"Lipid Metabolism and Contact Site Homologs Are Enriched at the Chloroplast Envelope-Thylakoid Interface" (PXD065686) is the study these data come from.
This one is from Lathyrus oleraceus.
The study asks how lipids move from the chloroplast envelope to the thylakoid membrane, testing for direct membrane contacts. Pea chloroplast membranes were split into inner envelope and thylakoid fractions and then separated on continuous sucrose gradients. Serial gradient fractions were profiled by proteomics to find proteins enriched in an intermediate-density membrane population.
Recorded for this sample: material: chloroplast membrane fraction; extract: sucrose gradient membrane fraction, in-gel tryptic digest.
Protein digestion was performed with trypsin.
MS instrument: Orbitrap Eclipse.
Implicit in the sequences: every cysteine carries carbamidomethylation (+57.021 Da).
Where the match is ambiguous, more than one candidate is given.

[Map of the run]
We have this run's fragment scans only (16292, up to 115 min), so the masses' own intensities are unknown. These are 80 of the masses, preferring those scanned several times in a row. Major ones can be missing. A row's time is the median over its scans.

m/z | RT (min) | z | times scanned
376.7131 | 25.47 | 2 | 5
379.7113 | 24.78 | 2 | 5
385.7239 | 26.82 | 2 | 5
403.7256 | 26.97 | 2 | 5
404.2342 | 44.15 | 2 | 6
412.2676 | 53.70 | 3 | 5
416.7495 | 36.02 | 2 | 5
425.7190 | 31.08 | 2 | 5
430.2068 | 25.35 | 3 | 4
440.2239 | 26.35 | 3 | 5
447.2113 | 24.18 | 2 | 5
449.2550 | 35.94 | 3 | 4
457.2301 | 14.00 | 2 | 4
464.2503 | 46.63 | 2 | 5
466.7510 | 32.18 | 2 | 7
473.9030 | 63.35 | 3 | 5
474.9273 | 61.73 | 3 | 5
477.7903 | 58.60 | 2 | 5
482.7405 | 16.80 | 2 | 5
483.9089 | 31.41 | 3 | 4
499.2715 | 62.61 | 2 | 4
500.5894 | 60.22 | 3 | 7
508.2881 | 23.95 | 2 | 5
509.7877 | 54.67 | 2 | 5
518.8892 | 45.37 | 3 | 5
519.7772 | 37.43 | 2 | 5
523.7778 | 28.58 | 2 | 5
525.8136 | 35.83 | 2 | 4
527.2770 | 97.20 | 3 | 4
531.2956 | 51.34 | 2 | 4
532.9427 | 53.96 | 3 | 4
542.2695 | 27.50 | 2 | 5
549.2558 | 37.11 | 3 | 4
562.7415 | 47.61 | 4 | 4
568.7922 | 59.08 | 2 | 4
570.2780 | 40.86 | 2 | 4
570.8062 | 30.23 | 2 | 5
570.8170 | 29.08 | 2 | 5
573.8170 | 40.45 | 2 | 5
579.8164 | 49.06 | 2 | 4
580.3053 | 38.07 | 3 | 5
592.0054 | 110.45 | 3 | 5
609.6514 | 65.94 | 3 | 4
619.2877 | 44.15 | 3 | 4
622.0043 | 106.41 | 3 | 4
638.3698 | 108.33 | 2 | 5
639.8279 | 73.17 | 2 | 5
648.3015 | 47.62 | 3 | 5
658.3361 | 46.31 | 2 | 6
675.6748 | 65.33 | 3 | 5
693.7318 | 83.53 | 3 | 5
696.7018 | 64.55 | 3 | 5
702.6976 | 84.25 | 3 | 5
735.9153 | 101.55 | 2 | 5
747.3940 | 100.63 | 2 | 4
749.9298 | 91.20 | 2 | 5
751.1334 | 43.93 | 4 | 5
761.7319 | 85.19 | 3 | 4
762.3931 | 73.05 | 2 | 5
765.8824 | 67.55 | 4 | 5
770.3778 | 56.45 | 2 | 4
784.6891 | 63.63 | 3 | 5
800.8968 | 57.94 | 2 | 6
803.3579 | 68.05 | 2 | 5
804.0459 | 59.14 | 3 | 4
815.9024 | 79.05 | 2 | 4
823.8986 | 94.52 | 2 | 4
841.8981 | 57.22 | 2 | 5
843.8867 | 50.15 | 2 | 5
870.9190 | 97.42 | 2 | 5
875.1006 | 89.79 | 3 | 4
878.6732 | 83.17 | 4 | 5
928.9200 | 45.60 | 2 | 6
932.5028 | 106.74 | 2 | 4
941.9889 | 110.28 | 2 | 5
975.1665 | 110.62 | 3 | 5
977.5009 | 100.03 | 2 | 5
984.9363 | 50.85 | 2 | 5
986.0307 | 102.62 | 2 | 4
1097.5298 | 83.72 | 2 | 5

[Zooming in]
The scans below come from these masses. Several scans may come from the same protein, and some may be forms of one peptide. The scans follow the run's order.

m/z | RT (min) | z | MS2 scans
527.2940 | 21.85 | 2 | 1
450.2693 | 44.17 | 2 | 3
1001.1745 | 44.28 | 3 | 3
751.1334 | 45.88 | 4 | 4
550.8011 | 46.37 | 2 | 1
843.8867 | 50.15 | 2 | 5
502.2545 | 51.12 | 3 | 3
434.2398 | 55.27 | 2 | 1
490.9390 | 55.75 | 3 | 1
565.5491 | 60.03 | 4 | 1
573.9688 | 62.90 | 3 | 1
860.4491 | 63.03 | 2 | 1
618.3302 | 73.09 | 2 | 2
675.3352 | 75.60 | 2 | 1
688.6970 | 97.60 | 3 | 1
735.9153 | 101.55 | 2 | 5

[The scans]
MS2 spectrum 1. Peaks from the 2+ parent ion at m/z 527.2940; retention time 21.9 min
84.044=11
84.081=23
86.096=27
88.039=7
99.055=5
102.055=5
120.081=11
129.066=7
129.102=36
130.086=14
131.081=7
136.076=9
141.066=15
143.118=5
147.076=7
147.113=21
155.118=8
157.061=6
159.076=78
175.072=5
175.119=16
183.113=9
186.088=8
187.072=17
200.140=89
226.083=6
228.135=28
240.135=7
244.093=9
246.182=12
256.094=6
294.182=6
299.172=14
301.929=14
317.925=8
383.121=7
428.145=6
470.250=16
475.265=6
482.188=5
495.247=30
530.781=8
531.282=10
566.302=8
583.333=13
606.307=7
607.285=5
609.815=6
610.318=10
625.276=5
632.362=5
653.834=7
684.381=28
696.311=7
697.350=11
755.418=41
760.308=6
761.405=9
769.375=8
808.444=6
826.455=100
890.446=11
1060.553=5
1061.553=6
Fragment annotation: 826.455 -> y8, 200.140 -> a2, 159.076 -> internal-SA, 755.418 -> y7, 684.381 -> y6, 228.135 -> b2, 86.096 -> immonium L/I, 470.250 -> y4, 175.119 -> y1, 141.066 -> internal-SA-18, 299.172 -> b3, 583.333 -> y5, 566.302 -> y5-17, 131.081 -> internal-SA-28, 808.444 -> y8-18
Peptide candidates:
1. NIAATISAHR: 0.99
Likely also present: DASSSAGLEEEKEVK (3+), giving 147.113 -> y1, 187.072 -> b2, 246.182 -> y2, 632.362 -> y5, 761.405 -> y6, 890.446 -> y7, 1060.553 -> y9

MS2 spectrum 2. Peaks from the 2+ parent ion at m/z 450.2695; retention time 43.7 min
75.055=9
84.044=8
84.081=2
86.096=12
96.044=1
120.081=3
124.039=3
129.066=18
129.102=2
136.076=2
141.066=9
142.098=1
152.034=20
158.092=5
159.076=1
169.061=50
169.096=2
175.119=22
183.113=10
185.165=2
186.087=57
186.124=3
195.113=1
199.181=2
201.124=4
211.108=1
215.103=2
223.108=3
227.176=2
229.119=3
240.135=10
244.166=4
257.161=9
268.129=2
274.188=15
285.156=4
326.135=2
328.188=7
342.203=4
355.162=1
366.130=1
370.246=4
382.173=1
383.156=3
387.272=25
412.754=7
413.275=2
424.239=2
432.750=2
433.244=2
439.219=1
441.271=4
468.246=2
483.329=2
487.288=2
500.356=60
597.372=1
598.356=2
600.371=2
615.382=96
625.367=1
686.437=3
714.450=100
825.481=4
Fragment annotation: 714.450 -> y6, 615.382 -> y5, 500.356 -> y4, 186.087 -> b2, 169.061 -> b2-17, 387.272 -> y3, 175.119 -> y1, 274.188 -> y2, 86.096 -> immonium L/I, 257.161 -> a3, 84.044 -> immonium Q-17, 328.188 -> internal-VDL, 412.754 -> y7-18^2, 158.092 -> a2, 825.481 -> y7-17, 201.124 -> internal-DL-28, 342.203 -> internal-DLI, 441.271 -> internal-VDLI, 370.246 -> y3-17, 285.156 -> b3, 229.119 -> internal-DL, 383.156 -> b4-17, 268.129 -> b3-17, 598.356 -> y5-17, 215.103 -> internal-VD, 199.181 -> internal-LI-28, 227.176 -> internal-LI, 483.329 -> y4-17, 597.372 -> y5-18, 382.173 -> b4-18
Peptide candidates:
1. GQVDLIVR: 0.99

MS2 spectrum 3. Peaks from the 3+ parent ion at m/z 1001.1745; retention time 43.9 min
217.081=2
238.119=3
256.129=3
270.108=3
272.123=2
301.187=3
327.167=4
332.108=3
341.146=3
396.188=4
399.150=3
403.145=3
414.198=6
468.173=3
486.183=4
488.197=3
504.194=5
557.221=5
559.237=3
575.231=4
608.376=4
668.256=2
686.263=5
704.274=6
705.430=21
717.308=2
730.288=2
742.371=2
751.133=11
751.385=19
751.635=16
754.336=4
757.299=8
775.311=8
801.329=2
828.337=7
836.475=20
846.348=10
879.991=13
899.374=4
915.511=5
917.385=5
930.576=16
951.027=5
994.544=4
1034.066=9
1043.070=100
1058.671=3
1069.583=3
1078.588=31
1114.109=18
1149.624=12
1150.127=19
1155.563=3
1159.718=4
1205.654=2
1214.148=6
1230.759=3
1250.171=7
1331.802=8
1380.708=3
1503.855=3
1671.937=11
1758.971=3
Fragment annotation: 1043.070 -> y22^2, 1078.588 -> y23^2, 705.430 -> y7, 836.475 -> y17^2, 1150.127 -> y25^2 isotope, 1114.109 -> y24^2, 930.576 -> y9, 879.991 -> y18^2, 1149.624 -> y25^2, 1671.937 -> y17, 846.348 -> b9, 1034.066 -> y22-18^2, 775.311 -> b8, 757.299 -> b8-18, 1331.802 -> y13, 828.337 -> b9-18, 704.274 -> b7, 414.198 -> internal-PSAAS, 1214.148 -> y26^2, 917.385 -> b10, 915.511 -> y19^2, 686.263 -> b7-18, 951.027 -> y20^2, 504.194 -> b5, 557.221 -> b6-18, 486.183 -> b5-18, 608.376 -> y6, 575.231 -> b6, 327.167 -> internal-AAPS, 1159.718 -> y11, 994.544 -> y21^2, 899.374 -> b10-18, 1058.671 -> y10, 1503.855 -> y15, 1069.583 -> y23-18^2, 301.187 -> y3, 1758.971 -> y18, 341.146 -> internal-PAGD, 332.108 -> internal-SED, 238.119 -> internal-APS-18, 403.145 -> b4, 270.108 -> b3-18, 1230.759 -> y12, 256.129 -> internal-APS, 272.123 -> internal-AEA, 217.081 -> internal-SE
Peptide candidates:
1. ASEDTAEAAAPSAASPAGDTATKPKPPPIGPK: 0.99

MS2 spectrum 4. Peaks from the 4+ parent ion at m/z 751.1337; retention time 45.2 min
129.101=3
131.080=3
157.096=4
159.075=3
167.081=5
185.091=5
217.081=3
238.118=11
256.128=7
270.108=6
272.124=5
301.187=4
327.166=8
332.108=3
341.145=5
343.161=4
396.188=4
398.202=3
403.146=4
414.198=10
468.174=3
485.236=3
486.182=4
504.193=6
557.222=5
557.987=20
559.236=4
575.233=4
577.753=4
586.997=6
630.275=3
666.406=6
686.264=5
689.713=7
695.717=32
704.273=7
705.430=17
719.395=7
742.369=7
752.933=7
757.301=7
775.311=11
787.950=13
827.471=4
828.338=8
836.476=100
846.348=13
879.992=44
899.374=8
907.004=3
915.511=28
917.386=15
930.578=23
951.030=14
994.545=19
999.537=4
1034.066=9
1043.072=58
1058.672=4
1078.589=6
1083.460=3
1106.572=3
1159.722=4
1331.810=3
Same neutral mass as scan 3, at another charge. Recurring here: that scan's y13, y17^2, y18^2, y19^2, y20^2, y21^2, y22^2 and y23^2.
Fragment annotation: 836.476 -> y17^2, 1043.072 -> y22^2, 879.992 -> y18^2, 695.717 -> y22^3, 915.511 -> y19^2, 930.578 -> y9, 557.987 -> y17^3, 994.545 -> y21^2, 705.430 -> y7, 917.386 -> b10, 951.030 -> y20^2, 787.950 -> y16^2, 846.348 -> b9, 238.118 -> internal-APS-18, 775.311 -> b8, 414.198 -> internal-PSAAS, 1034.066 -> y22-18^2, 828.338 -> b9-18, 899.374 -> b10-18, 327.166 -> internal-AAPS, 256.128 -> internal-APS, 719.395 -> y23^3, 757.301 -> b8-18, 704.273 -> b7, 666.406 -> y13^2, 1078.589 -> y23^2, 270.108 -> b3-18, 504.193 -> b5, 586.997 -> y18^3, 686.264 -> b7-18, 167.081 -> internal-PS-18, 341.145 -> internal-PAGD, 185.091 -> internal-PS, 557.222 -> b6-18, 272.124 -> internal-AEA, 1159.722 -> y11, 343.161 -> internal-AEAA, 575.233 -> b6, 1058.672 -> y10, 486.182 -> b5-18, 403.146 -> b4, 157.096 -> internal-PS-28, 827.471 -> y17-18^2, 301.187 -> y3, 159.075 -> b2, 129.101 -> y1-18, 332.108 -> internal-SED, 1331.810 -> y13, 131.080 -> a2, 1083.460 -> b12-18, 217.081 -> internal-SE, 907.004 -> y19-17^2
Peptide candidates:
1. ASEDTAEAAAPSAASPAGDTATKPKPPPIGPK: 0.99

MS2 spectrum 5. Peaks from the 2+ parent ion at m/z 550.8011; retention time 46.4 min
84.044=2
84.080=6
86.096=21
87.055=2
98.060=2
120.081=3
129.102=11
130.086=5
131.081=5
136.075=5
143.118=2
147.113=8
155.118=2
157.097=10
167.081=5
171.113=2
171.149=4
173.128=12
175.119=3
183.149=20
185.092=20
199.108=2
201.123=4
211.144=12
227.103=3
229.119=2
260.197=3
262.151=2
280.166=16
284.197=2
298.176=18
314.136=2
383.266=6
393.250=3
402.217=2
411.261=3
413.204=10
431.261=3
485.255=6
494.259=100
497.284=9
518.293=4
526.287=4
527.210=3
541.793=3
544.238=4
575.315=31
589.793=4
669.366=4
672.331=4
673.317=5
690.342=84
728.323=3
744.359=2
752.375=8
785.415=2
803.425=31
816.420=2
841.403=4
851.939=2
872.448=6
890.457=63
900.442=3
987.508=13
Fragment annotation: 494.259 -> y10^2, 690.342 -> y7, 890.457 -> y9, 803.425 -> y8, 575.315 -> y6, 86.096 -> immonium L/I, 183.149 -> a2, 185.092 -> internal-PS, 298.176 -> b3, 280.166 -> b3-18, 987.508 -> y10, 211.144 -> b2, 173.128 -> internal-SI-28, 129.102 -> y1-18, 413.204 -> internal-PSIN(deam), 157.097 -> internal-PS-28, 147.113 -> y1, 485.255 -> y10-18^2, 383.266 -> a4, 872.448 -> y9-18, 84.080 -> immonium K-17, 167.081 -> internal-PS-18, 673.317 -> y7-17, 130.086 -> y1-17, 672.331 -> y7-18, 841.403 -> b9, 518.293 -> y5, 201.123 -> internal-SI, 526.287 -> b5, 431.261 -> y4, 260.197 -> y2, 541.793 -> precursor-18^2, 393.250 -> b4-18, 411.261 -> b4, 402.217 -> y8^2, 785.415 -> y8-18, 229.119 -> internal-IN(deam), 87.055 -> immonium N
Peptide candidates:
1. LPSIN(deam)GSGNLK: 0.99

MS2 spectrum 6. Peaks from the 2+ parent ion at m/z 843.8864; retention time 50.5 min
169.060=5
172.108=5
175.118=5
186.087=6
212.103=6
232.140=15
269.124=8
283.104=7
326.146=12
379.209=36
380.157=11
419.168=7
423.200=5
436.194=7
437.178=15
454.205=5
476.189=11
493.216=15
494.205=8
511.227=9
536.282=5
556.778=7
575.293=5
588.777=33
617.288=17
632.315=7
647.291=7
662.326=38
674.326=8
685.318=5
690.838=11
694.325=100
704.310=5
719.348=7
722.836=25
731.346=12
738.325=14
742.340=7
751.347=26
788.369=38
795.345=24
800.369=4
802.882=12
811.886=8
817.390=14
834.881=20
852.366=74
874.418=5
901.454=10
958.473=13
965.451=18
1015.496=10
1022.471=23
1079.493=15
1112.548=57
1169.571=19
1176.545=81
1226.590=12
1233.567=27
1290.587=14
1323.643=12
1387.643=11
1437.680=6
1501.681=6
Fragment annotation: 694.325 -> y15^2, 1176.545 -> y12, 852.366 -> y8, 1112.548 -> y12-64, 788.369 -> y8-64, 662.326 -> y15-64^2, 379.209 -> y3, 588.777 -> y12^2, 1233.567 -> y13, 751.347 -> y17^2, 722.836 -> y16^2, 795.345 -> y7, 1022.471 -> y10, 834.881 -> precursor-18^2, 1169.571 -> y13-64, 965.451 -> y9, 617.288 -> y13^2, 493.216 -> b7-18, 232.140 -> y2, 437.178 -> b6-17, 1079.493 -> y11, 738.325 -> y6, 1290.587 -> y14, 817.390 -> b11-18, 958.473 -> y10-64, 1323.643 -> y15-64, 1226.590 -> y14-64, 731.346 -> y7-64, 1387.643 -> y15, 690.838 -> y16-64^2, 380.157 -> b5-17, 1015.496 -> y11-64, 901.454 -> y9-64, 511.227 -> b7, 269.124 -> internal-GGPG, 674.326 -> y6-64, 811.886 -> precursor-64^2, 283.104 -> b4-17, 719.348 -> y17-64^2, 742.340 -> y17-18^2, 436.194 -> b6-18, 556.778 -> y12-64^2, 647.291 -> b9-18, 212.103 -> internal-GGP, 1501.681 -> y17, 1437.680 -> y17-64, 186.087 -> b2, 175.118 -> y1, 169.060 -> b2-17, 685.318 -> y15-18^2, 704.310 -> b10-18, 454.205 -> b6, 423.200 -> internal-PGGPGG, 874.418 -> b12-18
Peptide candidates:
1. GQGGPGGPGGLGGPM(ox)DFGR: 0.85
2. QGGGPGGPGGLGGPM(ox)DFGR: 0.10
The order of two neighbouring residues is in doubt.

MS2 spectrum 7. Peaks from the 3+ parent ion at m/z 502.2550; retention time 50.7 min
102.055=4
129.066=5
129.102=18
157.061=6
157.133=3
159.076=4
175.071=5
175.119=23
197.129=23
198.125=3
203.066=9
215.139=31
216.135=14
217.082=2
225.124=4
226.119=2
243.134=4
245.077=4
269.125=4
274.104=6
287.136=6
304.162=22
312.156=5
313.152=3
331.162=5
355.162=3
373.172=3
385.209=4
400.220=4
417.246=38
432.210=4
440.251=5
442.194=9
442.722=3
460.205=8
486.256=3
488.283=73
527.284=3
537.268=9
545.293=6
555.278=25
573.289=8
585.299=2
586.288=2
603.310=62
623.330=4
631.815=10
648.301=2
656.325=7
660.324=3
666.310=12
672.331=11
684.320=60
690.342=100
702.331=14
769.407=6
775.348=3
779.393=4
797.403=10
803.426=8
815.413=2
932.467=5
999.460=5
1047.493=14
Fragment annotation: 690.342 -> y6, 488.283 -> y4, 603.310 -> y5, 684.320 -> b6-18, 417.246 -> y3, 215.139 -> a2, 555.278 -> b5-18, 175.119 -> y1, 304.162 -> y2, 1047.493 -> y9, 216.135 -> internal-SK, 702.331 -> b6, 672.331 -> y6-18, 797.403 -> b7-18, 631.815 -> y11^2, 203.066 -> internal-SD, 460.205 -> internal-SKDE, 803.426 -> y7, 573.289 -> b5, 287.136 -> y2-17, 274.104 -> internal-SDA, 545.293 -> a5, 331.162 -> internal-SKD, 175.071 -> internal-SD-28, 999.460 -> b9-18, 440.251 -> b4-18, 312.156 -> b3-18, 932.467 -> y8, 243.134 -> b2, 245.077 -> internal-DE, 225.124 -> b2-18, 400.220 -> y3-17, 102.055 -> a1, 313.152 -> internal-SKD-18, 198.125 -> internal-SK-18, 442.722 -> b8-18^2, 355.162 -> internal-KDE-18, 373.172 -> internal-KDE, 486.256 -> internal-KDEI, 586.288 -> y5-17, 217.082 -> internal-DE-28, 585.299 -> y5-18, 815.413 -> b7
Peptide candidates:
1. EISKDEISDALER: 0.99

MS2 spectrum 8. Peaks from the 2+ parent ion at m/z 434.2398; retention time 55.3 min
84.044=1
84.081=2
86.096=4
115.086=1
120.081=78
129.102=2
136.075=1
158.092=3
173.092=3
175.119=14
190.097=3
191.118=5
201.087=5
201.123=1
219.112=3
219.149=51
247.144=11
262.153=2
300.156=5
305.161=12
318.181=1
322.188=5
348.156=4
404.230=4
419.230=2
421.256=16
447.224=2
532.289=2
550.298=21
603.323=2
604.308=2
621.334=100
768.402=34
Fragment annotation: 621.334 -> y5, 120.081 -> immonium F, 219.149 -> a2, 768.402 -> y6, 550.298 -> y4, 421.256 -> y3, 175.119 -> y1, 305.161 -> y2-17, 247.144 -> b2, 191.118 -> internal-FA-28, 201.087 -> internal-AE, 322.188 -> y2, 300.156 -> internal-AEV, 348.156 -> internal-FAE, 404.230 -> y3-17, 219.112 -> internal-FA, 158.092 -> y1-17, 173.092 -> internal-AE-28, 532.289 -> y4-18, 447.224 -> b4, 604.308 -> y5-17, 603.323 -> y5-18, 419.230 -> a4, 318.181 -> b3, 84.044 -> immonium E-18
Peptide candidates:
1. VFAEVFR: 0.99

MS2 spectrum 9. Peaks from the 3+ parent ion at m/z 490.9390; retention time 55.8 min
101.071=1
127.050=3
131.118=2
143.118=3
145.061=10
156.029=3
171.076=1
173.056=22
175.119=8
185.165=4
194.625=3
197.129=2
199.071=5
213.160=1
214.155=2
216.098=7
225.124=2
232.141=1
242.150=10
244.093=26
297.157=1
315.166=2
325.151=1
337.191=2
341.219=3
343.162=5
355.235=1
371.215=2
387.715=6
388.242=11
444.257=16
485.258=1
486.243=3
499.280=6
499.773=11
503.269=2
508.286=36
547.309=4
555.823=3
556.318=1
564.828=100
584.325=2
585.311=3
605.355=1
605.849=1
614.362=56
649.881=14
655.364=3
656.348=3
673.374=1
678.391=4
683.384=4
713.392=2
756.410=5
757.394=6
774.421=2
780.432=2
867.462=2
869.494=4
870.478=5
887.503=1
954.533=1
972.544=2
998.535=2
Fragment annotation: 564.828 -> y10^2, 614.362 -> y11^2, 508.286 -> y9^2, 244.093 -> b3, 173.056 -> b2, 444.257 -> y8^2, 649.881 -> y12^2, 499.773 -> y9-17^2, 388.242 -> y3, 145.061 -> a2, 242.150 -> internal-LQ, 175.119 -> y1, 216.098 -> a3, 387.715 -> y7^2, 757.394 -> y7-17, 499.280 -> y9-18^2, 870.478 -> y8-17, 756.410 -> y7-18, 343.162 -> b4, 678.391 -> y13^2, 869.494 -> y8-18, 185.165 -> internal-VL-28, 656.348 -> y6-17, 194.625 -> y3^2, 555.823 -> y10-18^2, 341.219 -> internal-VLQ, 486.243 -> y4-17, 655.364 -> y6-18, 585.311 -> y5-17, 315.166 -> a4, 337.191 -> y6^2, 584.325 -> y5-18, 214.155 -> internal-LQ-28, 371.215 -> y3-17, 774.421 -> y7, 780.432 -> b8-18, 998.535 -> y9-17, 503.269 -> y4, 605.355 -> y11-18^2, 355.235 -> internal-LQL, 213.160 -> internal-VL, 887.503 -> y8, 485.258 -> y4-18, 556.318 -> y10-17^2, 673.374 -> y6, 605.849 -> y11-17^2, 325.151 -> b4-18, 101.071 -> immonium Q
Peptide candidates:
1. DGAVLQLTAVDGRR: 0.99

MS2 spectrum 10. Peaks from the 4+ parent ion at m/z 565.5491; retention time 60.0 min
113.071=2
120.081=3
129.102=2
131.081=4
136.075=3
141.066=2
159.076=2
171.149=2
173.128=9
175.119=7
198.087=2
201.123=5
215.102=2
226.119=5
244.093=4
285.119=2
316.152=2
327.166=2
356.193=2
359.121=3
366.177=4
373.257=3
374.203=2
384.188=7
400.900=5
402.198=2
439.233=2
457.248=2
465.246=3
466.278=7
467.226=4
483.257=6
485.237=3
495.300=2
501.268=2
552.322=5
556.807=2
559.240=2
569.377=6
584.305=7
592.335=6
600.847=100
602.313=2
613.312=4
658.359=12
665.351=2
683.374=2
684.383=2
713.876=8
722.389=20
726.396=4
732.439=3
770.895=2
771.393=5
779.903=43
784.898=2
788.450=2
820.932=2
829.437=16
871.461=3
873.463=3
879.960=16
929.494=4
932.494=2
Fragment annotation: 600.847 -> y10^2, 779.903 -> y13^2, 722.389 -> y12^2, 879.960 -> y15^2, 829.437 -> y14^2, 658.359 -> y11^2, 173.128 -> internal-VT-28, 713.876 -> y12-17^2, 175.119 -> y1, 584.305 -> b7-18, 384.188 -> b5-18, 592.335 -> y10-17^2, 483.257 -> b6-18, 569.377 -> y5, 400.900 -> y10^3, 552.322 -> y9^2, 771.393 -> y13-17^2, 201.123 -> internal-VT, 131.081 -> a2, 929.494 -> y16^2, 244.093 -> internal-DQ, 359.121 -> internal-DQD, 732.439 -> y6, 136.075 -> immonium Y, 373.257 -> y3, 159.076 -> b2, 495.300 -> y8^2, 770.895 -> y13-18^2, 402.198 -> b5, 602.313 -> b7, 316.152 -> internal-TVD, 501.268 -> b6, 198.087 -> b3-18, 141.066 -> b2-18, 215.102 -> internal-VD, 683.374 -> b8-18, 374.203 -> a5, 285.119 -> b4-18
Peptide candidates:
1. GTGSVVTVDQDPNTRYPVVVR: 0.99

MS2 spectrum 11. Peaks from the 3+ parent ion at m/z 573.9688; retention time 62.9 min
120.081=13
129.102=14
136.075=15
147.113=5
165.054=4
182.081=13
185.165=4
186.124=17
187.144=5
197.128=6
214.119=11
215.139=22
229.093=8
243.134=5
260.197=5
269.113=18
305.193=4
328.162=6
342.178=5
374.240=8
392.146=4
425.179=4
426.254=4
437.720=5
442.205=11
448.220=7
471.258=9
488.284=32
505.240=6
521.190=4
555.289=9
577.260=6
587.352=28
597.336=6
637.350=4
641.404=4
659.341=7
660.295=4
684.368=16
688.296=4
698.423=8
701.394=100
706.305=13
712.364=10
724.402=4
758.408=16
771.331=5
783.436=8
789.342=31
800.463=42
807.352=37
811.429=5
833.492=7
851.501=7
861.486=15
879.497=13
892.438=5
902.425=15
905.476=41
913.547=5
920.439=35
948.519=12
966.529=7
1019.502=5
Fragment annotation: 701.394 -> y6, 800.463 -> y7, 807.352 -> b7, 920.439 -> b8, 488.284 -> y4, 789.342 -> b7-18, 587.352 -> y5, 215.139 -> internal-TL, 186.124 -> b2, 684.368 -> y6-17, 902.425 -> b8-18, 129.102 -> y1-18, 120.081 -> immonium F, 706.305 -> b6, 214.119 -> internal-VN, 442.205 -> internal-NVNN, 471.258 -> y4-17, 783.436 -> y7-17, 229.093 -> internal-NN, 374.240 -> y3, 448.220 -> b4, 328.162 -> internal-NVN, 577.260 -> b5, 197.128 -> internal-TL-18, 892.438 -> a8, 342.178 -> internal-NNI, 913.547 -> y8, 1019.502 -> b9, 260.197 -> y2, 147.113 -> y1, 187.144 -> internal-TL-28, 688.296 -> b6-18, 392.146 -> internal-FDE, 521.190 -> internal-FDEE
Peptide candidates:
1. GKFDEETLVNVNNIK: 0.99

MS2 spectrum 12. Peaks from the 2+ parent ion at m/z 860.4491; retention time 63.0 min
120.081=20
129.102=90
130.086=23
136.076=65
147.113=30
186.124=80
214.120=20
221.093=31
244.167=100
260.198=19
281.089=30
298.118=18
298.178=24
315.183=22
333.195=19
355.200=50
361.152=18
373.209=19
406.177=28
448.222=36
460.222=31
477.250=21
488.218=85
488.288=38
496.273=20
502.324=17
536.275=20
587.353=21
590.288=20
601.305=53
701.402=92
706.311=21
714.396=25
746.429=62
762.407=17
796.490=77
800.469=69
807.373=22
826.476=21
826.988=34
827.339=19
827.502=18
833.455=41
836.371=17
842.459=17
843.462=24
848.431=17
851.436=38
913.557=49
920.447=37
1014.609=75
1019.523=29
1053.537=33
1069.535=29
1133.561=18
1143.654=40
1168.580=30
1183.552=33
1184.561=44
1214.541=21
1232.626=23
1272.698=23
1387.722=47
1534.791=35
Same neutral mass as scan 11, at another charge and at about the same time. The peaks in common include that scan's b9, y1, y2, y4, y5, y6, y7 and y8.
Fragment annotation: 701.402 -> y6, 129.102 -> y1-18, 186.124 -> b2, 1014.609 -> y9, 800.469 -> y7, 913.557 -> y8, 1387.722 -> y12, 1143.654 -> y10, 488.288 -> y4, 920.447 -> b8, 448.222 -> b4, 1534.791 -> y13, 147.113 -> y1, 1019.523 -> b9, 1272.698 -> y11, 130.086 -> y1-17, 1232.626 -> b11, 315.183 -> b3-18, 587.353 -> y5, 706.311 -> b6, 120.081 -> immonium F, 333.195 -> b3, 260.198 -> y2, 1133.561 -> b10
Peptide candidates:
1. GKFDEETLVNVNNIK: 0.99

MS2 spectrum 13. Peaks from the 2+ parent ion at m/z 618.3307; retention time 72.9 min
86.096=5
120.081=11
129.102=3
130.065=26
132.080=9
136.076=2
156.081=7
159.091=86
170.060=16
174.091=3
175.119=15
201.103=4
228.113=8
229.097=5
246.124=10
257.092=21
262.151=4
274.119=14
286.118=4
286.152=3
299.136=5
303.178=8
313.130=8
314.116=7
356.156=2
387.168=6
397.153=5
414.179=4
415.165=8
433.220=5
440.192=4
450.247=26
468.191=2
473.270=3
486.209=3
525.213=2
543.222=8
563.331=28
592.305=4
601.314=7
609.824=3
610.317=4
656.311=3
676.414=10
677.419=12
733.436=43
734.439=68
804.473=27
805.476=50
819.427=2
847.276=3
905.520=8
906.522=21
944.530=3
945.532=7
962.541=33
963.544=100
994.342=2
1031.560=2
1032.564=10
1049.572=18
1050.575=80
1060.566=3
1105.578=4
Fragment annotation: 159.091 -> immonium W, 733.436 -> y6, 962.541 -> y9, 563.331 -> y4, 804.473 -> y7, 450.247 -> y3, 1049.572 -> y10, 175.119 -> y1, 274.119 -> b2, 120.081 -> immonium F, 246.124 -> a2, 676.414 -> y5, 905.520 -> y8, 303.178 -> y2, 313.130 -> b3-18, 433.220 -> y3-17, 86.096 -> immonium L/I, 414.179 -> b4-18, 286.152 -> y2-17, 944.530 -> y9-18, 1031.560 -> y10-18
Peptide candidates:
1. WSGTAGLIFQR: 0.99

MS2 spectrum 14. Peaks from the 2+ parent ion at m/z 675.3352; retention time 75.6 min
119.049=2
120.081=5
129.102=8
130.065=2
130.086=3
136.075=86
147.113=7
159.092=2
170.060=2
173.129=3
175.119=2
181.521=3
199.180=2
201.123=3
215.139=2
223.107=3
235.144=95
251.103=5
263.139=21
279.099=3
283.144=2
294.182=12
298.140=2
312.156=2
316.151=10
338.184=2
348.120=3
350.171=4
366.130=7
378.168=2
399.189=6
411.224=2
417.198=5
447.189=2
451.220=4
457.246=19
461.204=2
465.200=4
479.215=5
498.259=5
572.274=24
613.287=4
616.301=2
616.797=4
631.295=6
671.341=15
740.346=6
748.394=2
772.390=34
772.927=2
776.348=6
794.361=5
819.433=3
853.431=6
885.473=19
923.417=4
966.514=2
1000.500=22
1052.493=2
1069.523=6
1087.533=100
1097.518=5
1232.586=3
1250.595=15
Fragment annotation: 1087.533 -> y9, 235.144 -> a2, 136.075 -> immonium Y, 772.390 -> y6, 572.274 -> y4, 1000.500 -> y8, 263.139 -> b2, 885.473 -> y7, 457.246 -> y3, 671.341 -> y5, 1250.595 -> y10, 294.182 -> y2, 316.151 -> internal-SDL, 129.102 -> y1-18, 366.130 -> internal-YSD, 147.113 -> y1, 1069.523 -> y9-18, 251.103 -> internal-YS, 417.198 -> internal-SDLT, 120.081 -> immonium F, 479.215 -> internal-YSDL, 350.171 -> b3, 465.200 -> b4, 616.797 -> y10-18^2, 348.120 -> internal-YSD-18, 130.086 -> y1-17, 201.123 -> internal-TV, 223.107 -> internal-YS-28, 1232.586 -> y10-18, 173.129 -> internal-TV-28, 279.099 -> internal-DY, 447.189 -> b4-18, 378.168 -> internal-VDY, 215.139 -> internal-LT, 298.140 -> internal-SDL-18
Peptide candidates:
1. VYSDLTVDYFK: 0.99

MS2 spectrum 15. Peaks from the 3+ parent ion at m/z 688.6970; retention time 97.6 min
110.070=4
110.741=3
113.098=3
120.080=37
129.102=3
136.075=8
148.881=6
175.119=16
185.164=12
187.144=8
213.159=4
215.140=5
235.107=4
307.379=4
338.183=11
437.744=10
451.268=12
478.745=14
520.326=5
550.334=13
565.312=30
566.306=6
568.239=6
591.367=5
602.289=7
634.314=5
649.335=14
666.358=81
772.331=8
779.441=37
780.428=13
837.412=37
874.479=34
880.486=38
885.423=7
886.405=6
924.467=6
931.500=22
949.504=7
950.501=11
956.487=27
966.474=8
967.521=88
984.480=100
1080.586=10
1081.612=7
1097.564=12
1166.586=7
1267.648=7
Fragment annotation: 984.480 -> b9, 967.521 -> y8, 666.358 -> y5, 880.486 -> y7, 120.080 -> immonium F, 837.412 -> b8, 779.441 -> y6, 565.312 -> y4, 956.487 -> a9, 175.119 -> y1, 649.335 -> y5-17, 550.334 -> b5, 1097.564 -> b10, 185.164 -> a2, 451.268 -> b4, 338.183 -> y2, 950.501 -> y8-17, 136.075 -> immonium Y, 966.474 -> b9-18, 187.144 -> internal-TL-28, 1166.586 -> b11-18, 949.504 -> y8-18, 215.140 -> internal-TL, 634.314 -> b12-18^2, 110.070 -> immonium H, 213.159 -> b2
Peptide candidates:
1. LVTHVDDGFISTLTNLYR: 0.99

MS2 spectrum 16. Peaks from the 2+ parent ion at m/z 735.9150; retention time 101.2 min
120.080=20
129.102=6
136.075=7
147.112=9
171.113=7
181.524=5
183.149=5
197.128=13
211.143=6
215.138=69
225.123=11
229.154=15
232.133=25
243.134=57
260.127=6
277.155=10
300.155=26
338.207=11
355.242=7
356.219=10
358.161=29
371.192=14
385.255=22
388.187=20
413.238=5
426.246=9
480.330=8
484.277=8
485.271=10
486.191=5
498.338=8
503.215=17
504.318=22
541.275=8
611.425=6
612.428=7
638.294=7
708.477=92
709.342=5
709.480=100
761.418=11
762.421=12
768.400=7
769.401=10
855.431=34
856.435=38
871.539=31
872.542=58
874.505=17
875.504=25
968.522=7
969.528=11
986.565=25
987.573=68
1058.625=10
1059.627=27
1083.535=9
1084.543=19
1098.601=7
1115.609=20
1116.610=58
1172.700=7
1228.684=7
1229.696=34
Fragment annotation: 708.477 -> y6, 215.138 -> a2, 243.134 -> b2, 871.539 -> y7, 358.161 -> internal-LED, 986.565 -> y8, 385.255 -> y3, 1115.609 -> y9, 229.154 -> y2, 225.123 -> b2-18, 338.207 -> b3-18, 485.271 -> y8-17^2, 356.219 -> b3, 498.338 -> y4, 480.330 -> y4-18, 1228.684 -> y10, 136.075 -> immonium Y, 211.143 -> y2-18, 611.425 -> y5
Peptide candidates:
1. ELLEDYPLLRPL: 0.99

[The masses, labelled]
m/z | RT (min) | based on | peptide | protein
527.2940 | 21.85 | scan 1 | NIAATISAHR | Bifunctional monothiol glutaredoxin-S16 (A0A9D4VYI3)
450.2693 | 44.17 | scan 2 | GQVDLIVR | Outer envelope protein 80 (A0A9D4X4X6)
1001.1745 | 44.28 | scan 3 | ASEDTAEAAAPSAASPAGDTATKPKPPPIGPK | Uncharacterized protein (A0A9D4W584)
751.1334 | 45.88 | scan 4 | ASEDTAEAAAPSAASPAGDTATKPKPPPIGPK | Uncharacterized protein (A0A9D4W584)
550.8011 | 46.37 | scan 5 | LPSIN(deam)GSGNLK | Myelin-associated oligodendrocyte basic protein (A0A9D5ATV1)
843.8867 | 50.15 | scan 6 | GQGGPGGPGGLGGPM(ox)DFGR | AAA+ ATPase domain-containing protein (A0A9D5A987)
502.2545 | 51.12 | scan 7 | EISKDEISDALER | AAA+ ATPase domain-containing protein (A0A9D5A987)
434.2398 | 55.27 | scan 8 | VFAEVFR | Methyltransferase type 11 domain-containing protein (A0A9D4Y325)
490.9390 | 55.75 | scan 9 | DGAVLQLTAVDGRR | AAA+ ATPase domain-containing protein (A0A9D5A987)
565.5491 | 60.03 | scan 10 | GTGSVVTVDQDPNTRYPVVVR | Uncharacterized protein (A0A9D4W584)
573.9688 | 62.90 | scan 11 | GKFDEETLVNVNNIK | Myelin-associated oligodendrocyte basic protein (A0A9D5ATV1)
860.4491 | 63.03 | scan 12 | GKFDEETLVNVNNIK | Myelin-associated oligodendrocyte basic protein (A0A9D5ATV1)
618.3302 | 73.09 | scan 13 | WSGTAGLIFQR | Outer envelope protein 80 (A0A9D4X4X6)
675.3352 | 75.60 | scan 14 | VYSDLTVDYFK | PGR5-like protein 1A (A0A9D4YIU0)
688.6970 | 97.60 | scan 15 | LVTHVDDGFISTLTNLYR | Methyltransferase type 11 domain-containing protein (A0A9D4Y325)
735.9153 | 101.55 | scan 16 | ELLEDYPLLRPL | Myelin-associated oligodendrocyte basic protein (A0A9D5ATV1)

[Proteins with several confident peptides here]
- Scans 2 and 13: 2 peptides of Outer envelope protein 80 (KIW84_057916, A0A9D4X4X6). These scans cover residues 412-419 and 479-489 of its 700 residues.
- Scans 3, 4 and 10: 2 peptides of Uncharacterized protein (KIW84_061780, A0A9D4W584). These scans cover residues 53-84 and 101-121 of its 144 residues.
- Scans 5, 11, 12 and 16: 3 peptides of Myelin-associated oligodendrocyte basic protein (KIW84_030383, A0A9D5ATV1). These scans cover residues 281-295, 326-336 and 370-381 of its 381 residues.
- Scans 6, 7 and 9: 3 peptides of AAA+ ATPase domain-containing protein (KIW84_050337, A0A9D5A987). These scans cover residues 155-168, 225-243 and 486-498 of its 713 residues.
- Scans 8 and 15: 2 peptides of Methyltransferase type 11 domain-containing protein (KIW84_035182, A0A9D4Y325). These scans cover residues 68-85 and 169-175 of its 273 residues.